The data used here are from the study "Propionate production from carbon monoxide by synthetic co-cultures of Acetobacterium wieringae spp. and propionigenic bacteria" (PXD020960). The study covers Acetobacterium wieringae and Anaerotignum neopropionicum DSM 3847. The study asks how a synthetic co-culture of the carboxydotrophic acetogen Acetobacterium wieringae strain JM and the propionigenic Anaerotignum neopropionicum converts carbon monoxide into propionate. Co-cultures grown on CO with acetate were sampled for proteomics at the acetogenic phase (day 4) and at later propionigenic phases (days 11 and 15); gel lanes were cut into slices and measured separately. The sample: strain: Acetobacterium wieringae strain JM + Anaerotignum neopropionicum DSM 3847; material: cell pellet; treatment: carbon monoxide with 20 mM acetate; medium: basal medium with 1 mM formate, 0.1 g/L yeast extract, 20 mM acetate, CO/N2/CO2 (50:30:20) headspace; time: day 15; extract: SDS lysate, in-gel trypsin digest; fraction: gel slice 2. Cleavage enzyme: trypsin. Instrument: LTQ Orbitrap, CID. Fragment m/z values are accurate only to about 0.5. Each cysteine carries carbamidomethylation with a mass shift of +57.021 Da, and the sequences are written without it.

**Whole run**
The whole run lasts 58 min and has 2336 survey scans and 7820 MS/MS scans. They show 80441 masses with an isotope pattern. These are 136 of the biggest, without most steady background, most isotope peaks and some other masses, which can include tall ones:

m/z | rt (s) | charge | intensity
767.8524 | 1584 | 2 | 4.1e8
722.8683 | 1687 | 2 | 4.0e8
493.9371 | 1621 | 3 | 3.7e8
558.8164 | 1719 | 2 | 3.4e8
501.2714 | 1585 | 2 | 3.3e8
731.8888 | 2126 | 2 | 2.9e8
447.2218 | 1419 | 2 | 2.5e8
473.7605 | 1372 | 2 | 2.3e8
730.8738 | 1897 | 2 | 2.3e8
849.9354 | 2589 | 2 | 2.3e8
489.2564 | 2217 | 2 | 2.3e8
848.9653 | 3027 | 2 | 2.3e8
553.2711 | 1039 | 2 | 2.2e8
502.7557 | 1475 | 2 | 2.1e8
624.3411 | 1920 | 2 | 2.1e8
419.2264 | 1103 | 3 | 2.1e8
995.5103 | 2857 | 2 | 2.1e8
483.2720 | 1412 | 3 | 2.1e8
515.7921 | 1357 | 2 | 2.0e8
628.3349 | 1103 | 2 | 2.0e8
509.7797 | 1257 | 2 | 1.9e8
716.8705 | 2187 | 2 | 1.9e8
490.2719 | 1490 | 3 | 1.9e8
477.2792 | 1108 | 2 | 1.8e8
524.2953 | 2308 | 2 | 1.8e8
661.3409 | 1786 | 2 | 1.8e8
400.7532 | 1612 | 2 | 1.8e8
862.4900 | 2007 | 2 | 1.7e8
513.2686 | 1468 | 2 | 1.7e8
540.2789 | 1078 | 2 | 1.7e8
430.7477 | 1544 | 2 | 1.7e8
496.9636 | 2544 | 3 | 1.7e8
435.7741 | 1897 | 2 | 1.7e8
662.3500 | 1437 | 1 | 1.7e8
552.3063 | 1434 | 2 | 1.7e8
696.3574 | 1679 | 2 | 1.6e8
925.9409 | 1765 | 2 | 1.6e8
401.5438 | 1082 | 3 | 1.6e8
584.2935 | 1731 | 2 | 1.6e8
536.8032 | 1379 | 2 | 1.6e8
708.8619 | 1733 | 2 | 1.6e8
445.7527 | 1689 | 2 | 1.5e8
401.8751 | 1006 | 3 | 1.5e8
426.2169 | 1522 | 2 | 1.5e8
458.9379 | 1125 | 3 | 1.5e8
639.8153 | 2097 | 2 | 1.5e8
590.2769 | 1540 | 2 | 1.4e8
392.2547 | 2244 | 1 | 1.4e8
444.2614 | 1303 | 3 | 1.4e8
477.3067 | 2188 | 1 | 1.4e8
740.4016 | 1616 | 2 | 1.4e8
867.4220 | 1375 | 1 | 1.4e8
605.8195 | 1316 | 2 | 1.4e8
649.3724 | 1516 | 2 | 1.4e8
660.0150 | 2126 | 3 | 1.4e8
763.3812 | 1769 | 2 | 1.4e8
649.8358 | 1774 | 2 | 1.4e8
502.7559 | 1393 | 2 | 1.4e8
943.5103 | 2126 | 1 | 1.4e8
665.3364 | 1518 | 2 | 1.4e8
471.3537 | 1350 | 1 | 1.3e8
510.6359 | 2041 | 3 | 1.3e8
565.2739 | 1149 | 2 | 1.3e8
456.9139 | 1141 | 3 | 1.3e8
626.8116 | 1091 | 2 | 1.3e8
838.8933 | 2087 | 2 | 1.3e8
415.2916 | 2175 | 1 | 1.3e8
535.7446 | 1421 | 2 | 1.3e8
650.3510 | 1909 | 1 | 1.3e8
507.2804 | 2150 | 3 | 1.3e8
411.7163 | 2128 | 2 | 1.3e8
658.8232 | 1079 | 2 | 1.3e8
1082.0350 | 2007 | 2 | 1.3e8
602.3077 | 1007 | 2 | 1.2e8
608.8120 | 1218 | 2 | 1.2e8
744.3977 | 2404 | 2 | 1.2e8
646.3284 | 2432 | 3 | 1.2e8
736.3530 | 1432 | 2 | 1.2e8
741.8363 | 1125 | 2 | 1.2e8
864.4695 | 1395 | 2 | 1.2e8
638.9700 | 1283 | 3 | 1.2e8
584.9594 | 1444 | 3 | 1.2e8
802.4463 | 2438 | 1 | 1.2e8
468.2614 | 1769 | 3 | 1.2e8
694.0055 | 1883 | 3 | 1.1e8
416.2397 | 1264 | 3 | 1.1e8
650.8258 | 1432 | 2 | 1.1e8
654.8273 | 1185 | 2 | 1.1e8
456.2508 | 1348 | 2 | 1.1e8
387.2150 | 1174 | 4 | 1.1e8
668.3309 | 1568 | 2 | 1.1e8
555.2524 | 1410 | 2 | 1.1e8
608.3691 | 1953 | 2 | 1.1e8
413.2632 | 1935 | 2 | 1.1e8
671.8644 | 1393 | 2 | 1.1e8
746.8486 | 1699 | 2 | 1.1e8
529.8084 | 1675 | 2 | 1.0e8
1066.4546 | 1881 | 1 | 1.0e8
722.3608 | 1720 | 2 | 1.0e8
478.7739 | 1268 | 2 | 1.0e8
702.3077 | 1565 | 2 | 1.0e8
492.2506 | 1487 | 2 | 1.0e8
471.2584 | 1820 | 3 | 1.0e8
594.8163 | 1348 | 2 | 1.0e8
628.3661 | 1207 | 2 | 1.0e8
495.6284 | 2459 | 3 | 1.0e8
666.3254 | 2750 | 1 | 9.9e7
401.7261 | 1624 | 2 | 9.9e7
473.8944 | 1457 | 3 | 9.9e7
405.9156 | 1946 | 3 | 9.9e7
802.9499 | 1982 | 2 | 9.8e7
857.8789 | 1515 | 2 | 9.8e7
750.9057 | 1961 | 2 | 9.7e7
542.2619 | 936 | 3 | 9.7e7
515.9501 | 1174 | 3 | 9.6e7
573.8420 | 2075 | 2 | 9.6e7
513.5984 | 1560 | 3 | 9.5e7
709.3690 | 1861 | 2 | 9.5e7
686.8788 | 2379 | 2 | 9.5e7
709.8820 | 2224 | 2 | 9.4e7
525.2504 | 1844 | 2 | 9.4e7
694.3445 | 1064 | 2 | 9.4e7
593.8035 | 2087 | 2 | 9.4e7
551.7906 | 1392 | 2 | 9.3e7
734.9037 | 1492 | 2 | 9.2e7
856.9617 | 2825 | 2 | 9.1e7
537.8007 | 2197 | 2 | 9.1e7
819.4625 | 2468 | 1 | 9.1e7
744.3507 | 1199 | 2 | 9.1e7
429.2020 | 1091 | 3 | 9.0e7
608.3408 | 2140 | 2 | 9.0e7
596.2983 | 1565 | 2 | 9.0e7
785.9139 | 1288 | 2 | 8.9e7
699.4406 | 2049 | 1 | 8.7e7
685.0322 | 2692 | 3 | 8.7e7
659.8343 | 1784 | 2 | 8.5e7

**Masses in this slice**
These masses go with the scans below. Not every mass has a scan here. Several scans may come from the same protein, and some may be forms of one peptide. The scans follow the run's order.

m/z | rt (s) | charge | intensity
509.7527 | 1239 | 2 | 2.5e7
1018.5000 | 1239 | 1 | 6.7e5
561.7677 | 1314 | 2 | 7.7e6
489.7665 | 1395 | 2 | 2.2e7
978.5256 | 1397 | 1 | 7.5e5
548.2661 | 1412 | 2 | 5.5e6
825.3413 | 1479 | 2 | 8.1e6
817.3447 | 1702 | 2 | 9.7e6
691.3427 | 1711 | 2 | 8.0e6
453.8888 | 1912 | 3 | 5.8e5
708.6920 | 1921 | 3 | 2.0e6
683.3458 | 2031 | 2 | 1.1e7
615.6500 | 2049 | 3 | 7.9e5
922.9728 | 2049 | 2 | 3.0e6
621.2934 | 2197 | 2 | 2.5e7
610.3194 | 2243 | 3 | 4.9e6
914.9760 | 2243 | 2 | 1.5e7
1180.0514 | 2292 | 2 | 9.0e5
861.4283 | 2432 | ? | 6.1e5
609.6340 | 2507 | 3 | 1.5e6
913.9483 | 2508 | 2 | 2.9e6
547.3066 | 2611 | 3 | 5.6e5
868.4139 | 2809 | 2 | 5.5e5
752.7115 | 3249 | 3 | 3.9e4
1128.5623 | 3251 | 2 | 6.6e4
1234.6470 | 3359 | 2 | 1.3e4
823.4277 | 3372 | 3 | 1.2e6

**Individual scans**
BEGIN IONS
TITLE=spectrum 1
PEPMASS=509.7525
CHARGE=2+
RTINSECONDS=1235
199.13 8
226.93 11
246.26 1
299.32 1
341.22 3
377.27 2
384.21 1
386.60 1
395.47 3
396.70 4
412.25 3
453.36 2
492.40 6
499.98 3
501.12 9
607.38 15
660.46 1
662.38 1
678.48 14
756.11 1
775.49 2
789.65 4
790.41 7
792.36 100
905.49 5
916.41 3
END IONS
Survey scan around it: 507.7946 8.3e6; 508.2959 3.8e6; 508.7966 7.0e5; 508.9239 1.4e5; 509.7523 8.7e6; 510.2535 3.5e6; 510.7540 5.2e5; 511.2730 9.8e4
Sequences that fit:
  ILNADDMAR, near certain
Annotated peaks: 246.26 (y2), 377.27 (y3), 492.40 (y4), 607.38 (y5), 678.48 (y6), 792.36 (y7), 396.70 (y7 2+), 905.49 (y8), 453.36 (y8 2+), 226.93 (b2), 341.22 (b3), 412.25 (b4), 395.47 (b4-NH3), 199.13 (a2), 501.12 (precursor-H2O 2+)

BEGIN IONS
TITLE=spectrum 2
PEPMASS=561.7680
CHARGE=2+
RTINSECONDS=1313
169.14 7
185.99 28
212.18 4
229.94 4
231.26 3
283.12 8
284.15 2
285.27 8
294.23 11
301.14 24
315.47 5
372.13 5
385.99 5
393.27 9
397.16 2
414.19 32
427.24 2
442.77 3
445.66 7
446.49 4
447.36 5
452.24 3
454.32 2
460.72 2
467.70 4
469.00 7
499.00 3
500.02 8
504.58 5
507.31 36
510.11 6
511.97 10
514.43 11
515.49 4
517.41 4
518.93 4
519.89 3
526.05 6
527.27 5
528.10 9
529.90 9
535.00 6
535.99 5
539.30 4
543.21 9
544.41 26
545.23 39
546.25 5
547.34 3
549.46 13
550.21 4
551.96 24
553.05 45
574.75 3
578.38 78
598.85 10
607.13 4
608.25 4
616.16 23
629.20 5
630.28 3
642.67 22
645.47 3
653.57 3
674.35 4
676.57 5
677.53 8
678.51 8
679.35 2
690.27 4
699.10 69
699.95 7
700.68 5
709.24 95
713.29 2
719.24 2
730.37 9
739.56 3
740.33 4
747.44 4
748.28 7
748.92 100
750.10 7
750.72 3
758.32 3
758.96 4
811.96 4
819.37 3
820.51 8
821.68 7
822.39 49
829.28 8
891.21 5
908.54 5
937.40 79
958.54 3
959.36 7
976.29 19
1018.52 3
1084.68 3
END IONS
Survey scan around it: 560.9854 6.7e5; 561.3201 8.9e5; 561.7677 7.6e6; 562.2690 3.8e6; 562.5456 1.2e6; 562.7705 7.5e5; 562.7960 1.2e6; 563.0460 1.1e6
Sequences that fit:
  NADLMANVM(+15.99)K, near certain
Annotated peaks: 294.23 (y2), 393.27 (y3), 507.31 (y4), 578.38 (y5), 709.24 (y6), 822.39 (y7), 937.40 (y8), 185.99 (b2), 301.14 (b3), 414.19 (b4), 545.23 (b5), 616.16 (b6), 730.37 (b7), 829.28 (b8), 976.29 (b9), 169.14 (b2-NH3), 283.12 (b3-H2O), 397.16 (b4-NH3), 528.10 (b5-NH3), 713.29 (b7-NH3), 959.36 (b9-NH3), 553.05 (precursor-H2O 2+), 546.25 (b5 isotope)

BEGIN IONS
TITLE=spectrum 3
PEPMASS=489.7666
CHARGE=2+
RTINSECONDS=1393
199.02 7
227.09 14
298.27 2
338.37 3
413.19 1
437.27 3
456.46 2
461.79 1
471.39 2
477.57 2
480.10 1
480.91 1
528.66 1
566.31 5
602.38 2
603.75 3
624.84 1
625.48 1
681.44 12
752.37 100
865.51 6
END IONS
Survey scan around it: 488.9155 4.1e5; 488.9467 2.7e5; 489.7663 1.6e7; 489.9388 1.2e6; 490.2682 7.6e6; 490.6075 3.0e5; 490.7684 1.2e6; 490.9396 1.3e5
Sequences that fit:
  ILADEVYR, near certain
Annotated peaks: 338.37 (y2), 437.27 (y3), 566.31 (y4), 681.44 (y5), 752.37 (y6), 865.51 (y7), 227.09 (b2), 298.27 (b3), 413.19 (b4)

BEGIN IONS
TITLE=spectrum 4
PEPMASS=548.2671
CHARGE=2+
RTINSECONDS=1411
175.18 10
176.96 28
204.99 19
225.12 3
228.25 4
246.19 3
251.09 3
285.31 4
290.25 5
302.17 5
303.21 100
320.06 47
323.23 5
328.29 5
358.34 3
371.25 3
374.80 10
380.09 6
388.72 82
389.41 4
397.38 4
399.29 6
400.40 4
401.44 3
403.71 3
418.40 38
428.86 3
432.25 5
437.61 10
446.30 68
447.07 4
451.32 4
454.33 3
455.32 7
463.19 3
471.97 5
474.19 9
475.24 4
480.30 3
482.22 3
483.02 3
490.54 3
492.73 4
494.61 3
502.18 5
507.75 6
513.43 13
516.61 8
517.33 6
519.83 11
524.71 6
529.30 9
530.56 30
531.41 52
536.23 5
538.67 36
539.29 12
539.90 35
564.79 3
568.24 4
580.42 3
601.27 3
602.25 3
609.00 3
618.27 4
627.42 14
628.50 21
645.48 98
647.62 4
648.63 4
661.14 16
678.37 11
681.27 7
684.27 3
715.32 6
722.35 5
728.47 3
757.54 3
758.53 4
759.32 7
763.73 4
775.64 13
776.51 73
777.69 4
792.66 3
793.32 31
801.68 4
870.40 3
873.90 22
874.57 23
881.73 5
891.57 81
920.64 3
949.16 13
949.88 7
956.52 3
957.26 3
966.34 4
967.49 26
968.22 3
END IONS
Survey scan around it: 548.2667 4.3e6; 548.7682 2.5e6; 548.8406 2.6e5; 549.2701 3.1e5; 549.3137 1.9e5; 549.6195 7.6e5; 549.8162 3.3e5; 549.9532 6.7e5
Sequences that fit:
  GFDMNLDRK, near certain
Annotated peaks: 303.21 (y2), 418.40 (y3), 531.41 (y4), 645.48 (y5), 776.51 (y6), 388.72 (y6 2+), 891.57 (y7), 446.30 (y7 2+), 519.83 (y8 2+), 204.99 (b2), 320.06 (b3), 451.32 (b4), 678.37 (b6), 793.32 (b7), 513.43 (y4-H2O), 627.42 (y5-H2O), 628.50 (y5-NH3), 874.57 (y7-NH3), 302.17 (b3-H2O), 176.96 (a2), 539.29 (precursor-H2O 2+), 777.69 (y6 isotope)

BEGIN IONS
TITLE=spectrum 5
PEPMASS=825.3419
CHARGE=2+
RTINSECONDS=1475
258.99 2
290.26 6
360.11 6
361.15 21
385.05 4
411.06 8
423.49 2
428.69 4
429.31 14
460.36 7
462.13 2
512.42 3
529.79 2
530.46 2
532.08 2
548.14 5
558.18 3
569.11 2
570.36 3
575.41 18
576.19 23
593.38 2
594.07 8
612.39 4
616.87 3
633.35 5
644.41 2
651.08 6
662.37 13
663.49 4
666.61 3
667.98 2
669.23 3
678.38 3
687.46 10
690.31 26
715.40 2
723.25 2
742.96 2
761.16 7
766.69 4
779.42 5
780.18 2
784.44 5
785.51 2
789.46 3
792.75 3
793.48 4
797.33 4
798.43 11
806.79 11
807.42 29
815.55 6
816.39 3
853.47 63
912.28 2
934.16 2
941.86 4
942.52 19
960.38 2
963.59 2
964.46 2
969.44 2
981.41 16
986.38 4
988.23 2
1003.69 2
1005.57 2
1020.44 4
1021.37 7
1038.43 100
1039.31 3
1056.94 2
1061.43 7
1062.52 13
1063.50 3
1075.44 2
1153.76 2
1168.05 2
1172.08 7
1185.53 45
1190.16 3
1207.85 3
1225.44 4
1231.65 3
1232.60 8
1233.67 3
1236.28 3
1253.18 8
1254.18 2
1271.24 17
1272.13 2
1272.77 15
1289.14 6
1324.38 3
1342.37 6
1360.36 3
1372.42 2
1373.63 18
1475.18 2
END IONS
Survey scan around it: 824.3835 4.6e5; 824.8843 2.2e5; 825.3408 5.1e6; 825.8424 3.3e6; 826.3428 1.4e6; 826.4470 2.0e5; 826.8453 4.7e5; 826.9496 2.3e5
Sequences that fit:
  EM(+15.99)TSFGQYDDVADR, near certain
Annotated peaks: 290.26 (y2), 361.15 (y3), 460.36 (y4), 575.41 (y5), 690.31 (y6), 853.47 (y7), 981.41 (y8), 1038.43 (y9), 1185.53 (y10), 1272.77 (y11), 1373.63 (y12), 687.46 (y12 2+), 612.39 (b5), 669.23 (b6), 797.33 (b7), 960.38 (b8), 1075.44 (b9), 558.18 (y5-NH3), 1020.44 (y9-H2O), 1021.37 (y9-NH3), 258.99 (b2-H2O), 360.11 (b3-H2O), 779.42 (b7-H2O), 942.52 (b8-H2O), 1039.31 (y9 isotope)

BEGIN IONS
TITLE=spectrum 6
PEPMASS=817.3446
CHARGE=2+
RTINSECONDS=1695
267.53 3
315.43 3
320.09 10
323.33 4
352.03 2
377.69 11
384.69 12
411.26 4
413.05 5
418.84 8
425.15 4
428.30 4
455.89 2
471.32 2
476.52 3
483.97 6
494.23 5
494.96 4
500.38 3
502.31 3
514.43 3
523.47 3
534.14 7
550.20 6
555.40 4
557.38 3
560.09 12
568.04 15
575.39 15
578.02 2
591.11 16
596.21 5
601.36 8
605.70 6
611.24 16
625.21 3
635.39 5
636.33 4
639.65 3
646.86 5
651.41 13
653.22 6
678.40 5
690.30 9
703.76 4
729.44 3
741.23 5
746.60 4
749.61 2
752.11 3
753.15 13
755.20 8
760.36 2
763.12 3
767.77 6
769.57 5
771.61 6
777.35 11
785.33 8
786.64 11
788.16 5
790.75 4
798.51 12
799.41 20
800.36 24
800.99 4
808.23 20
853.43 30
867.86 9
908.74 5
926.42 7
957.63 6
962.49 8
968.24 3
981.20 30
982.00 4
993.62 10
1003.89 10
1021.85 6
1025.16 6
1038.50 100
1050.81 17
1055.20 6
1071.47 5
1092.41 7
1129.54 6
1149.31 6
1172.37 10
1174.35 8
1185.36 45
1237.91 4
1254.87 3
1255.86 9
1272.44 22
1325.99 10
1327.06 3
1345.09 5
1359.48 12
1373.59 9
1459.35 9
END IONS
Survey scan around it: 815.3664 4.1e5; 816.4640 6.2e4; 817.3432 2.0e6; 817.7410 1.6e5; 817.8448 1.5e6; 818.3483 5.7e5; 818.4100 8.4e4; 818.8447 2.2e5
Relative to scan 5, the neutral mass is about 15.99 Da lighter. Shared peaks include scan 5's y5, y6, y7, y8, y9, y10, y11 and y12. Moved by the same mass: scan 5's b5 to 596.21, b6 to 653.22.
Sequences that fit:
  EMTSFGQYDDVADR, near certain
Annotated peaks: 575.39 (y5), 690.30 (y6), 853.43 (y7), 981.20 (y8), 1038.50 (y9), 1185.36 (y10), 1272.44 (y11), 1373.59 (y12), 596.21 (b5), 653.22 (b6), 1174.35 (b10), 1459.35 (b13), 926.42 (b8-H2O), 568.04 (a5), 625.21 (a6), 753.15 (y13 2+ or a7), 808.23 (precursor-H2O 2+)

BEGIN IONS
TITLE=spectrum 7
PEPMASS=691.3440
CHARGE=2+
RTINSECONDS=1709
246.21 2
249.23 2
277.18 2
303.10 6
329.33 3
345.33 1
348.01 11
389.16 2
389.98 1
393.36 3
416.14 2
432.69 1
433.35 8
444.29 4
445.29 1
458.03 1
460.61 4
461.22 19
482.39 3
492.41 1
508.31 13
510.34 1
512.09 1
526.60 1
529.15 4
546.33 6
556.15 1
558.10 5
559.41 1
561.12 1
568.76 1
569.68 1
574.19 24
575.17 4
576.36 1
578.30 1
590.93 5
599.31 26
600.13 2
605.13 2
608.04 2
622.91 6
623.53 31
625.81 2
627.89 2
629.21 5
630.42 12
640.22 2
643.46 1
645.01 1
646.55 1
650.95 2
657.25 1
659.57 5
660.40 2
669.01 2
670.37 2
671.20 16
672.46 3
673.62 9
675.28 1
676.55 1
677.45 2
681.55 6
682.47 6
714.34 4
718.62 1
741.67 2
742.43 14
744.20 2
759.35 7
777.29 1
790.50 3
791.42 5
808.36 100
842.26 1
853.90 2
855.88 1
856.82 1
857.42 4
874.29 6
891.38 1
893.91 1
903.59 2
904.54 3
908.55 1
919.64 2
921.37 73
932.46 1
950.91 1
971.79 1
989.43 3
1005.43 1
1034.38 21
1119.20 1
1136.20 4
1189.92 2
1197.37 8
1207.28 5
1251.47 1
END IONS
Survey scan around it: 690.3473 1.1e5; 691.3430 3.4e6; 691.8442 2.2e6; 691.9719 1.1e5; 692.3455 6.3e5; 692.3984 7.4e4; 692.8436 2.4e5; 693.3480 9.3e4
Sequences that fit:
  IAYILNADDM(+15.99)AR, near certain
Annotated peaks: 508.31 (y4), 623.53 (y5), 808.36 (y7), 921.37 (y8), 1034.38 (y9), 1197.37 (y10), 599.31 (y10 2+), 348.01 (b3), 461.22 (b4), 574.19 (b5), 759.35 (b7), 874.29 (b8), 989.43 (b9), 1207.28 (b11), 671.20 (b6-NH3), 742.43 (b7-NH3), 857.42 (b8-NH3), 433.35 (a4), 546.33 (a5), 575.17 (b5 isotope)

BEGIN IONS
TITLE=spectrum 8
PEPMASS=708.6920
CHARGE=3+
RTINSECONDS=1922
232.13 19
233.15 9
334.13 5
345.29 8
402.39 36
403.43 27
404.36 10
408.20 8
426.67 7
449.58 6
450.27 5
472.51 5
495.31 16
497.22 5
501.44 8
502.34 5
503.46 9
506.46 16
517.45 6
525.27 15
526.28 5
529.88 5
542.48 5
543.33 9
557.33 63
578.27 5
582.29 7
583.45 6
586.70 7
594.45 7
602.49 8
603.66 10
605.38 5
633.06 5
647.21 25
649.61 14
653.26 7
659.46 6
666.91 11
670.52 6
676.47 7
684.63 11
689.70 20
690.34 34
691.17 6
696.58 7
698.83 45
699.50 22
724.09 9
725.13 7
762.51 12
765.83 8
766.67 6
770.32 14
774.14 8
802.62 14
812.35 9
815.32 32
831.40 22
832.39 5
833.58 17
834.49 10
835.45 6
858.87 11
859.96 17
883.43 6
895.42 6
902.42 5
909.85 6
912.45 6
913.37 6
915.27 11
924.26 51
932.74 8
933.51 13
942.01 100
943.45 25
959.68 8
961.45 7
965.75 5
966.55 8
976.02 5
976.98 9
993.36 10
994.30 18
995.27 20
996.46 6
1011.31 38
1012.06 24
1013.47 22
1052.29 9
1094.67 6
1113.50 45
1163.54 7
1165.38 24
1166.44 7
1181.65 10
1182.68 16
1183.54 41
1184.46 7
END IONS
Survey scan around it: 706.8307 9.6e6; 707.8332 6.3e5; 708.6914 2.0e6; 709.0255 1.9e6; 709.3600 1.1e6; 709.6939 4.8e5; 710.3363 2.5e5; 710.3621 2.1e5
Sequences that fit:
  KIPGVVCEQPGGAFYITCK, near certain
Annotated peaks: 408.20 (y3), 831.40 (y6), 902.42 (y7), 1113.50 (y10), 557.33 (y10 2+), 765.83 (y13 2+), 815.32 (y14 2+), 942.01 (y17 2+), 495.31 (b5), 594.45 (b6), 883.43 (b8), 1011.31 (b9), 506.46 (b9 2+), 1165.38 (b11), 647.21 (b13 2+), 802.62 (b15 2+), 858.87 (b16 2+), 832.39 (y6 isotope), 1166.44 (b11 isotope)

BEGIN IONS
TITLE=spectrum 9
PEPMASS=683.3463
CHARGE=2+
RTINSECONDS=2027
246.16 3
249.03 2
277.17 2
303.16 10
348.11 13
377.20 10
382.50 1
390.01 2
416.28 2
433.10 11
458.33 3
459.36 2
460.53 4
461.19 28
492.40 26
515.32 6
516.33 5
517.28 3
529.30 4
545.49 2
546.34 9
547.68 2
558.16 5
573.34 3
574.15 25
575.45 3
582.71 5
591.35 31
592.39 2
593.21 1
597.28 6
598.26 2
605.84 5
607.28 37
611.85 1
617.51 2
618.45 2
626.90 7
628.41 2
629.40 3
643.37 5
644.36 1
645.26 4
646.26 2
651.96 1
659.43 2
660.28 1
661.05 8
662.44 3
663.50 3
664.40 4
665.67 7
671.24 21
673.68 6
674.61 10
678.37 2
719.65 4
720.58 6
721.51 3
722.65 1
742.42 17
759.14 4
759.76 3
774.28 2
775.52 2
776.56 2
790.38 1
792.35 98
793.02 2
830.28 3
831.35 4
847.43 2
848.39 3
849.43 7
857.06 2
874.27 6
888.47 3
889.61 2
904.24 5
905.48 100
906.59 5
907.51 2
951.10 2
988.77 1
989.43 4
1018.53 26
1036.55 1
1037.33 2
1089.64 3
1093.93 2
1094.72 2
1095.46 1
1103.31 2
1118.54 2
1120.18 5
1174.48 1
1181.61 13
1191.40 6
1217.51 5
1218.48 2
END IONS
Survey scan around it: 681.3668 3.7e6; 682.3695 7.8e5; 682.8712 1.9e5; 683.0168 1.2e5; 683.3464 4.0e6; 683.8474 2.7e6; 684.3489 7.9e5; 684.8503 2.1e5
Relative to scan 7, the neutral mass is about 16.00 Da lighter. Recurring here: that scan's b3, b4 and b9. Shifted by that mass: scan 7's y4 to 492.40, y5 to 607.28, y7 to 792.35, y8 to 905.48, y9 to 1018.53.
Sequences that fit:
  IAYILNADDMAR, near certain
Annotated peaks: 246.16 (y2), 377.20 (y3), 492.40 (y4), 607.28 (y5), 678.37 (y6), 792.35 (y7), 905.48 (y8), 1018.53 (y9), 1181.61 (y10), 591.35 (y10 2+), 626.90 (y11 2+), 348.11 (b3), 461.19 (b4), 989.43 (b9), 888.47 (y8-NH3), 742.42 (b7-NH3), 546.34 (a5), 674.61 (precursor-H2O 2+), 889.61 (y8-NH3 isotope), 906.59 (y8 isotope)

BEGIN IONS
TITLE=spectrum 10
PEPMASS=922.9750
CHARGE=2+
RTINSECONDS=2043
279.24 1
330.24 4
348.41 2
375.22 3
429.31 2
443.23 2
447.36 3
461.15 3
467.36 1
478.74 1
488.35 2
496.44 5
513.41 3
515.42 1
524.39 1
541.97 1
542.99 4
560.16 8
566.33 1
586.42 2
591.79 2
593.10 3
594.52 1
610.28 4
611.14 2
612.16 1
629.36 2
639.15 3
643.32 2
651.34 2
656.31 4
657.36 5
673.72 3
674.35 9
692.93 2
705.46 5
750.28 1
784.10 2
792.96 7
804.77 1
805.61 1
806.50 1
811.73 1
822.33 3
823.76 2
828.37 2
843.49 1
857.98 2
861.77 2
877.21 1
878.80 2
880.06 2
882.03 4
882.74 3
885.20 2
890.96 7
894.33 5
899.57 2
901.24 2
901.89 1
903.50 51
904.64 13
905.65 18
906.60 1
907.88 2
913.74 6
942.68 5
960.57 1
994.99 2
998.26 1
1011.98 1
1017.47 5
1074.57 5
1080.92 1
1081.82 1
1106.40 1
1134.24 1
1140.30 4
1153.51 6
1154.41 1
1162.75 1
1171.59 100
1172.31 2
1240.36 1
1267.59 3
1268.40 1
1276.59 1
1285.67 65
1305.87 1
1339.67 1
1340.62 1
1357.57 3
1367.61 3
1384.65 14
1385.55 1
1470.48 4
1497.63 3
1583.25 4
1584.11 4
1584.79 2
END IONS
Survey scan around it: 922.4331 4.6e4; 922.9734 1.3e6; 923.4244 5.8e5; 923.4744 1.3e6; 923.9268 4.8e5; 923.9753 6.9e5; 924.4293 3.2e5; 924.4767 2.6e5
Sequences that fit:
  M(+15.99)ISIVNPGNPTGCILSR, near certain
Annotated peaks: 375.22 (y3), 705.46 (y6), 903.50 (y8), 1017.47 (y9), 1074.57 (y10), 1171.59 (y11), 1285.67 (y12), 1384.65 (y13), 1497.63 (y14), 792.96 (y15 2+), 461.15 (b4), 560.16 (b5), 674.35 (b6), 1357.57 (b13), 1153.51 (y11-H2O), 1267.59 (y12-H2O), 1367.61 (y13-NH3), 330.24 (b3-H2O), 443.23 (b4-H2O), 656.31 (b6-H2O), 657.36 (b6-NH3), 904.64 (y8 isotope), 1154.41 (y11-H2O isotope), 1268.40 (y12-H2O isotope), 1385.55 (y13 isotope)

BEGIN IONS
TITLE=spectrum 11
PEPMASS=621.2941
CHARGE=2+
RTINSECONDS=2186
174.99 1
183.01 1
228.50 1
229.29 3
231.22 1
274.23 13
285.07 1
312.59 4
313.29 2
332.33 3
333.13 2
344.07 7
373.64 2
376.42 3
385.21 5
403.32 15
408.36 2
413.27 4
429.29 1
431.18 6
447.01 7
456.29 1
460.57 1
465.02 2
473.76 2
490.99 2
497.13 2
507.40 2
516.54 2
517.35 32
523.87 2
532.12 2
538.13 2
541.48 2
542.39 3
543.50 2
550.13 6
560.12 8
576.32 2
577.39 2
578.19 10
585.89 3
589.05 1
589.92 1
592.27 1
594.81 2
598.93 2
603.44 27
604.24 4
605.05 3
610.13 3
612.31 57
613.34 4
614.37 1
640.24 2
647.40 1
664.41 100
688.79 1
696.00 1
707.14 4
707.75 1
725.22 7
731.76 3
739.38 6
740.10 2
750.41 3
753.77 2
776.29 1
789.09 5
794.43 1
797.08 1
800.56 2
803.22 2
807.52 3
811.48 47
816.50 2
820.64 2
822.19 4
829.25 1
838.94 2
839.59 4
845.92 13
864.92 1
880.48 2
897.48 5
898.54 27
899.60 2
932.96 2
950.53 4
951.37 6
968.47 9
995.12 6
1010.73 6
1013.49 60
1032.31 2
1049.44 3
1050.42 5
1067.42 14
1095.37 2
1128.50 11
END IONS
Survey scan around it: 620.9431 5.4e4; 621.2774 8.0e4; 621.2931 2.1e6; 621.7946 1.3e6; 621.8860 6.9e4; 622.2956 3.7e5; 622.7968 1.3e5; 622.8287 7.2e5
Sequences that fit:
  LDDSFFNEVR, near certain
Annotated peaks: 274.23 (y2), 403.32 (y3), 517.35 (y4), 664.41 (y5), 811.48 (y6), 898.54 (y7), 1013.49 (y8), 1128.50 (y9), 229.29 (b2), 344.07 (b3), 431.18 (b4), 578.19 (b5), 725.22 (b6), 968.47 (b8), 1067.42 (b9), 385.21 (y3-H2O), 880.48 (y7-H2O), 413.27 (b4-H2O), 560.12 (b5-H2O), 950.53 (b8-H2O), 951.37 (b8-NH3), 1049.44 (b9-H2O), 1050.42 (b9-NH3), 612.31 (precursor-H2O 2+), 899.60 (y7 isotope)

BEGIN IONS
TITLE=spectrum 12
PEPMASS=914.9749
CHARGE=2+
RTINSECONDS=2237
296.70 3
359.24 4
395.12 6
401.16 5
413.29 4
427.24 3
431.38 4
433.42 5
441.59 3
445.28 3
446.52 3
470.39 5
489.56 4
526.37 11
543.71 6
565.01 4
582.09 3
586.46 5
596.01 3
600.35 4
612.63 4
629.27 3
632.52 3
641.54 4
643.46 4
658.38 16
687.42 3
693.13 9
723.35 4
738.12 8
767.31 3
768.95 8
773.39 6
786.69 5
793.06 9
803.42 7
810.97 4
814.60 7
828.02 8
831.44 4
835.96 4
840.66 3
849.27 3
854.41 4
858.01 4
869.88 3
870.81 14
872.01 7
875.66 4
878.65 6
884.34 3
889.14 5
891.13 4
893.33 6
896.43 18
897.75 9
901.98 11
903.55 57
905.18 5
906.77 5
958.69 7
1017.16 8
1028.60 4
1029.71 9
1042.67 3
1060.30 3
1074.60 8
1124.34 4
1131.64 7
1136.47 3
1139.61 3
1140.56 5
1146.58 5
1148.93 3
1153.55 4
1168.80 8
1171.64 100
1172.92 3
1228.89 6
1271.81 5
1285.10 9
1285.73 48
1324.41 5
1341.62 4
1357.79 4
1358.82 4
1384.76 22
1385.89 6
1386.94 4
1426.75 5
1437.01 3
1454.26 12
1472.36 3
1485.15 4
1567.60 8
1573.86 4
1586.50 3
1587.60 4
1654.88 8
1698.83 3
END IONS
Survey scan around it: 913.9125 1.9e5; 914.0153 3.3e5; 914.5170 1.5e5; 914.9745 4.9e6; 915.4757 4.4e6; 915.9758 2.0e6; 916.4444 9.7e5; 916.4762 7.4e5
Compared with scan 10, the neutral mass is about 16.00 Da lighter. Shared peaks include scan 10's y8, y10, y11, y12, y13 and y15 2+. Moved by the same mass: that scan's b4 to 445.28, b6 to 658.38, b13 to 1341.62.
Sequences that fit:
  MISIVNPGNPTGCILSR, near certain
Annotated peaks: 903.55 (y8), 1074.60 (y10), 1171.64 (y11), 1285.73 (y12), 1384.76 (y13), 693.13 (y13 2+), 793.06 (y15 2+), 445.28 (b4), 658.38 (b6), 1341.62 (b13), 1654.88 (b16), 470.39 (y4-H2O), 687.42 (y6-H2O), 427.24 (b4-H2O), 526.37 (b5-H2O), 1426.75 (a14), 1385.89 (y13 isotope)

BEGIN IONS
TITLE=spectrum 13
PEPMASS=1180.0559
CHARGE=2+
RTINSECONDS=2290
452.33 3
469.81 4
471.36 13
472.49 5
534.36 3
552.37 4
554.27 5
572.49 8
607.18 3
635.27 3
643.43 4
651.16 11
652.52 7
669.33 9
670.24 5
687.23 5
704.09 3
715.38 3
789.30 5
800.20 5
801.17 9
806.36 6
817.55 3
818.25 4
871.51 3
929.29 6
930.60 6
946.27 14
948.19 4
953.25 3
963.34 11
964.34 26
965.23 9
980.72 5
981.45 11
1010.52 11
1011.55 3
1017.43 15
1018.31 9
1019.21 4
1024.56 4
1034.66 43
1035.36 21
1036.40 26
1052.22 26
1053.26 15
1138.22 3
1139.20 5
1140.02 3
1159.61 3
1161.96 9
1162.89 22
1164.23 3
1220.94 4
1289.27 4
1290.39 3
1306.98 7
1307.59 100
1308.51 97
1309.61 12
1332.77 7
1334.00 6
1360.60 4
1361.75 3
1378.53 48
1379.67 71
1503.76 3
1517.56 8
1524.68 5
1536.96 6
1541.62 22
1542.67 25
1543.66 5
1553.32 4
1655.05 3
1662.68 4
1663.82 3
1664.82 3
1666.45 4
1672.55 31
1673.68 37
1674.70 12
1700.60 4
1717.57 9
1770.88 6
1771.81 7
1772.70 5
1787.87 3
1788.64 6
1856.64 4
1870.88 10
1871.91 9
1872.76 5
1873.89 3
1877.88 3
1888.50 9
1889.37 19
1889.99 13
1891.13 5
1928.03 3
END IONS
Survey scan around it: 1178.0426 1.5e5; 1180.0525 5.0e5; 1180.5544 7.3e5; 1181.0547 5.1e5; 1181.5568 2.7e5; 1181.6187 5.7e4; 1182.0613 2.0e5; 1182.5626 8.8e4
Sequences that fit:
  ENNETVMYAPAEGFYATPGLGK, near certain
Annotated peaks: 471.36 (y5), 643.43 (y7), 806.36 (y8), 1010.52 (y10), 1307.59 (y13), 1378.53 (y14), 1541.62 (y15), 1672.55 (y16), 687.23 (b6), 818.25 (b7), 981.45 (b8), 1052.22 (b9), 1888.50 (b17), 554.27 (y6-H2O), 789.30 (y8-NH3), 1360.60 (y14-H2O), 1524.68 (y15-NH3), 669.33 (b6-H2O), 800.20 (b7-H2O), 801.17 (b7-NH3), 963.34 (b8-H2O), 964.34 (b8-NH3), 1035.36 (b9-NH3), 1870.88 (b17-H2O), 472.49 (y5 isotope), 965.23 (b8-NH3 isotope), 1011.55 (y10 isotope), 1053.26 (b9 isotope), 1308.51 (y13 isotope), 1361.75 (y14-H2O isotope), 1542.67 (y15 isotope), 1673.68 (y16 isotope), 1871.91 (b17-H2O isotope)

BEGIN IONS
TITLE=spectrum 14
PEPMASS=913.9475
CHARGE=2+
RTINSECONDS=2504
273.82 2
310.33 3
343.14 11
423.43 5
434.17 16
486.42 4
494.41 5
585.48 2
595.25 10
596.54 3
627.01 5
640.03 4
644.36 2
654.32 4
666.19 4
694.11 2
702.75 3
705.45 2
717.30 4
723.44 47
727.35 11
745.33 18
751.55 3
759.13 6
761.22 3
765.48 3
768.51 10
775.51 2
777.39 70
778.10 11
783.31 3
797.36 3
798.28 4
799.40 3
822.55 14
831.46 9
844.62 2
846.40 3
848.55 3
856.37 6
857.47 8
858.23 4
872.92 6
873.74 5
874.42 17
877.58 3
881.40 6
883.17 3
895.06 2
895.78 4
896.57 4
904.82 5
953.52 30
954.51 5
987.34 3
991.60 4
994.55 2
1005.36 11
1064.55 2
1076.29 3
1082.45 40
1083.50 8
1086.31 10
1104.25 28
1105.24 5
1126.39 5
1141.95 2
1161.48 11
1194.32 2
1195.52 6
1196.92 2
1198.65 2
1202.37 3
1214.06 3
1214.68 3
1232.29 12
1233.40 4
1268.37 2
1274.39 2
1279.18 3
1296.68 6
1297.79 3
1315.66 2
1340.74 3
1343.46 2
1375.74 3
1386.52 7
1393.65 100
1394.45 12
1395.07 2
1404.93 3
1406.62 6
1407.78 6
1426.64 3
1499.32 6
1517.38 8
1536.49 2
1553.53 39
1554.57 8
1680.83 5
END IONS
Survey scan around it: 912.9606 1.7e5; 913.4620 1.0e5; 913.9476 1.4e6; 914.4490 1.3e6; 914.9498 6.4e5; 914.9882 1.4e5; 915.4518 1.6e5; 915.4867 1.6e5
Sequences that fit:
  LCCPTLEMVGATALYK, near certain
Annotated peaks: 494.41 (y4), 595.25 (y5), 666.19 (y6), 723.44 (y7), 822.55 (y8), 953.52 (y9), 1082.45 (y10), 1195.52 (y11), 1296.68 (y12), 1393.65 (y13), 1553.53 (y14), 777.39 (y14 2+), 434.17 (b3), 745.33 (b6), 874.42 (b7), 1005.36 (b8), 1104.25 (b9), 1161.48 (b10), 1232.29 (b11), 1517.38 (b14), 1680.83 (b15), 1064.55 (y10-H2O), 1375.74 (y13-H2O), 768.51 (y14-H2O 2+), 727.35 (b6-H2O), 856.37 (b7-H2O), 987.34 (b8-H2O), 1086.31 (b9-H2O), 1315.66 (b12-H2O), 1386.52 (b13-H2O), 717.30 (a6), 846.40 (a7), 954.51 (y9 isotope), 1083.50 (y10 isotope), 1105.24 (b9 isotope), 1233.40 (b11 isotope), 1297.79 (y12 isotope), 1394.45 (y13 isotope), 1554.57 (y14 isotope)

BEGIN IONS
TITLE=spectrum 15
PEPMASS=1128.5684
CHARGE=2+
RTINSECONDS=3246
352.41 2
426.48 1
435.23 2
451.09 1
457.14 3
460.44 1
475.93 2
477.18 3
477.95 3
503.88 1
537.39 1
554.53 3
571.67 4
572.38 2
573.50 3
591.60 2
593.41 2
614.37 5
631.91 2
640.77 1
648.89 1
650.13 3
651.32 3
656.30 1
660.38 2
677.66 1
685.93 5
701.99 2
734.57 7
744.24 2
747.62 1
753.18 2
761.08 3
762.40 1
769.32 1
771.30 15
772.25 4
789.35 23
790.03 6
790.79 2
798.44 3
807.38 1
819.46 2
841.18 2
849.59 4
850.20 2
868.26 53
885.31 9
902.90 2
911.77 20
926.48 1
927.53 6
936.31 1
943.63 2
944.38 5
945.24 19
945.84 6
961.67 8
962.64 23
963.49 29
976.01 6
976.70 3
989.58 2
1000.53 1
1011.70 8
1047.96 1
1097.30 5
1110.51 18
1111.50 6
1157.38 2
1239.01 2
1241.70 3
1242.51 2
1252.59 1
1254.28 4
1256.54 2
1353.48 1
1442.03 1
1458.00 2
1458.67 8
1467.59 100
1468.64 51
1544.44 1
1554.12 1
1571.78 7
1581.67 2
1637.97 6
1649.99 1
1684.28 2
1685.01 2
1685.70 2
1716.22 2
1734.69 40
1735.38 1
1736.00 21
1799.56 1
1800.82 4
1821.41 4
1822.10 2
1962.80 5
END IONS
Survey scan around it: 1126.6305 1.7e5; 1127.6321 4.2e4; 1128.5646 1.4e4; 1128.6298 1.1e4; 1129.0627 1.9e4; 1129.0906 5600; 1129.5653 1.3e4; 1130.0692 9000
Sequences that fit:
  AYAESPGLPELQDSIIDYFK, very likely
Annotated peaks: 457.14 (y3), 798.44 (y6), 885.31 (y7), 1241.70 (y10), 685.93 (y11 2+), 1467.59 (y12), 734.57 (y12 2+), 1637.97 (y14), 819.46 (y14 2+), 1734.69 (y15), 911.77 (y16 2+), 976.01 (y17 2+), 1011.70 (y18 2+), 789.35 (b8), 1458.67 (b14), 1571.78 (b15), 1962.80 (b18), 771.30 (b8-H2O), 868.26 (y15 2+ or b9-H2O), 1110.51 (b11-H2O or y9-H2O), 772.25 (b8-H2O isotope), 1242.51 (y10 isotope), 1468.64 (y12 isotope)

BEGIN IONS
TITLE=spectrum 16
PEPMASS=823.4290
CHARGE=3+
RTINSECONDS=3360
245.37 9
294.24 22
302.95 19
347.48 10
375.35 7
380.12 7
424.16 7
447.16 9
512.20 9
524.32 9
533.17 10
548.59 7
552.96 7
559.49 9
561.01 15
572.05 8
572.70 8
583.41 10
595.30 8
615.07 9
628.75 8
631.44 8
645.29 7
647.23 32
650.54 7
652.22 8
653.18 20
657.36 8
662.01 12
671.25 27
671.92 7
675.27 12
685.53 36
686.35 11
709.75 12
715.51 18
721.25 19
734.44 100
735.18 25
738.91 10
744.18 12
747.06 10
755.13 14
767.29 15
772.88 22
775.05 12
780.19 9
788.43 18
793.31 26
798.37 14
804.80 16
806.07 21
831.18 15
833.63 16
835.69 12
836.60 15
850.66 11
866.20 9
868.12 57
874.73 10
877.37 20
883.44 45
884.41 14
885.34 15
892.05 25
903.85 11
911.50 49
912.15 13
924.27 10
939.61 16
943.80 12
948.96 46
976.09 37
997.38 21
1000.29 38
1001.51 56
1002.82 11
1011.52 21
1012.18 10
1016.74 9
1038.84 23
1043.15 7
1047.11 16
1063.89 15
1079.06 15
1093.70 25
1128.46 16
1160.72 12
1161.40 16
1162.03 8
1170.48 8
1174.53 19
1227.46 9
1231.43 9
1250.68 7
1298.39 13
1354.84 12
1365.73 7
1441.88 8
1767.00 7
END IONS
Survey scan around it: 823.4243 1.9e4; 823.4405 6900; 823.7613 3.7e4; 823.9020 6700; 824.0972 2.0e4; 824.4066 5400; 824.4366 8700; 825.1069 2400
Compared with scan 15, the neutral mass is about 212.14 Da heavier. Recurring here: scan 15's y6, y7, y16 2+, y17 2+ and y18 2+. Moved by the same mass: scan 15's b8 to 1001.51 (b10 here).
Sequences that fit:
  VLAYAESPGLPELQDSIIDYFK, near certain
Annotated peaks: 294.24 (y2), 572.05 (y4), 685.53 (y5), 798.37 (y6), 885.34 (y7), 1000.29 (y8), 868.12 (y15 2+), 911.50 (y16 2+), 976.09 (y17 2+), 1011.52 (y18 2+), 447.16 (b4), 647.23 (b6), 1001.51 (b10), 1227.46 (b12), 671.25 (b13 2+), 735.18 (b14 2+), 948.96 (b18 2+), 1162.03 (b21 2+), 662.01 (b13-H2O 2+), 1767.00 (b17-NH3), 883.44 (b17-H2O 2+), 1079.06 (b20-H2O 2+), 734.44 (b7 or y12 2+), 1128.46 (y9 or y20 2+), 686.35 (y5 isotope)

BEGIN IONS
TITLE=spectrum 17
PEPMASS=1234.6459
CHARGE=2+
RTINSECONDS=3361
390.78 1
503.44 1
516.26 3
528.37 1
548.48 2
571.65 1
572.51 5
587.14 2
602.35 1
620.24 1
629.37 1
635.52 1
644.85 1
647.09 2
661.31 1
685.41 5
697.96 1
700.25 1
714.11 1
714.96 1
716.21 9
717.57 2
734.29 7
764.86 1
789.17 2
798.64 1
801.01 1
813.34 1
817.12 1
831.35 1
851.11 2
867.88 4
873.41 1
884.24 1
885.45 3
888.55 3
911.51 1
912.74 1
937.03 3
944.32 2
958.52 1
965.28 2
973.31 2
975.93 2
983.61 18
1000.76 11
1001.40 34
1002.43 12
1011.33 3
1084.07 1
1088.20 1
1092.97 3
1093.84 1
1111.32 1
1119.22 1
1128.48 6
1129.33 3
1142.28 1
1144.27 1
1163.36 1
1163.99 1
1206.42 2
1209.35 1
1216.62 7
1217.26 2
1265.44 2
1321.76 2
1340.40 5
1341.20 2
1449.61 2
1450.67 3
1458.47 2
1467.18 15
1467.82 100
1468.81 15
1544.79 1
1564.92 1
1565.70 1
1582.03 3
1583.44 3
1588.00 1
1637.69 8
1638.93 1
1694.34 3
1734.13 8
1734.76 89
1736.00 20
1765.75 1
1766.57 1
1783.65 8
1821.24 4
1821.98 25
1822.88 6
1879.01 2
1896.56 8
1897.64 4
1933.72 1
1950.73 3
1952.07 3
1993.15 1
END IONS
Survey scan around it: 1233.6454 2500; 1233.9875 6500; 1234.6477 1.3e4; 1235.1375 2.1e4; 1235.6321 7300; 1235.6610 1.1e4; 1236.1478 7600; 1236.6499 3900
Same neutral mass as scan 16, in a different charge state and at about the same time. Recurring here: that scan's b10, y5, y7, y8, y15 2+, y17 2+ and y18 2+.
Sequences that fit:
  VLAYAESPGLPELQDSIIDYFK, very likely
Annotated peaks: 685.41 (y5), 885.45 (y7), 1000.76 (y8), 1128.48 (y9), 1467.82 (y12), 1637.69 (y14), 1734.76 (y15), 867.88 (y15 2+), 1821.98 (y16), 1950.73 (y17), 975.93 (y17 2+), 1011.33 (y18 2+), 1092.97 (y19 2+), 734.29 (b7), 888.55 (b9), 1001.40 (b10), 1340.40 (b13), 1783.65 (b17), 716.21 (b7-H2O), 983.61 (b10-H2O), 1879.01 (b18-H2O), 973.31 (a10), 1002.43 (b10 isotope), 1129.33 (y9 isotope), 1822.88 (y16 isotope)

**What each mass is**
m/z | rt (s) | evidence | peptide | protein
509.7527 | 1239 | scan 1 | ILNADDMAR | Aminotransferase (A0A136WD18)
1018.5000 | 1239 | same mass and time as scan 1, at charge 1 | ILNADDMAR | Aminotransferase (A0A136WD18)
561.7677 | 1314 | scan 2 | NADLMANVM(+15.99)K | Aminotransferase (A0A136WD18)
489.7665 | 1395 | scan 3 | ILADEVYR | Aminotransferase (A0A136WD18)
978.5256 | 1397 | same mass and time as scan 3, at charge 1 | ILADEVYR | Aminotransferase (A0A136WD18)
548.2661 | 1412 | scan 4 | GFDMNLDRK | Aminotransferase (A0A136WD18)
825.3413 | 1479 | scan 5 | EM(+15.99)TSFGQYDDVADR | Aminotransferase (A0A136WD18)
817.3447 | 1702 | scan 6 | EMTSFGQYDDVADR | Aminotransferase (A0A136WD18)
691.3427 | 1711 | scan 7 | IAYILNADDM(+15.99)AR | Aminotransferase (A0A136WD18)
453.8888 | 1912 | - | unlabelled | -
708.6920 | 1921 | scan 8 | KIPGVVCEQPGGAFYITCK | Aminotransferase (A0A136WD18)
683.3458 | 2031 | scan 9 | IAYILNADDMAR | Aminotransferase (A0A136WD18)
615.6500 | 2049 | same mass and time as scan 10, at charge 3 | M(+15.99)ISIVNPGNPTGCILSR | Aminotransferase (A0A136WD18)
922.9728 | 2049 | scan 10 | M(+15.99)ISIVNPGNPTGCILSR | Aminotransferase (A0A136WD18)
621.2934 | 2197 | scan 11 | LDDSFFNEVR | Aminotransferase (A0A136WD18)
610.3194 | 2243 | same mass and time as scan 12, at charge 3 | MISIVNPGNPTGCILSR | Aminotransferase (A0A136WD18)
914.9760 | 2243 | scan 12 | MISIVNPGNPTGCILSR | Aminotransferase (A0A136WD18)
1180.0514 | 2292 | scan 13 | ENNETVMYAPAEGFYATPGLGK | Aminotransferase (A0A136WD18)
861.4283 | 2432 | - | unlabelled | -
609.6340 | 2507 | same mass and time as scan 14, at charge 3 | LCCPTLEMVGATALYK | Aminotransferase (A0A136WD18)
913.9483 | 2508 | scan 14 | LCCPTLEMVGATALYK | Aminotransferase (A0A136WD18)
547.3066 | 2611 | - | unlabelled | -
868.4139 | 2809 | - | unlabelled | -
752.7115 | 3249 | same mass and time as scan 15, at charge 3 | AYAESPGLPELQDSIIDYFK | Aminotransferase (A0A136WD18)
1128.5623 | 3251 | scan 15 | AYAESPGLPELQDSIIDYFK | Aminotransferase (A0A136WD18)
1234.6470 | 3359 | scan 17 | VLAYAESPGLPELQDSIIDYFK | Aminotransferase (A0A136WD18)
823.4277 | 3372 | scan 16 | VLAYAESPGLPELQDSIIDYFK | Aminotransferase (A0A136WD18)

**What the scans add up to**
- Scans 1, 2, 3, 4, 5, 6, 7, 8, 9, 10, 11, 12, 13, 14, 15, 16 and 17: 13 peptides of Aminotransferase (CLNEO_23410, A0A136WD18, Anaerotignum neopropionicum). These scans cover residues 59-89, 165-181, 198-205, 213-226, 251-260, 266-291, 307-325, 344-365 and 370-381 of its 399 residues.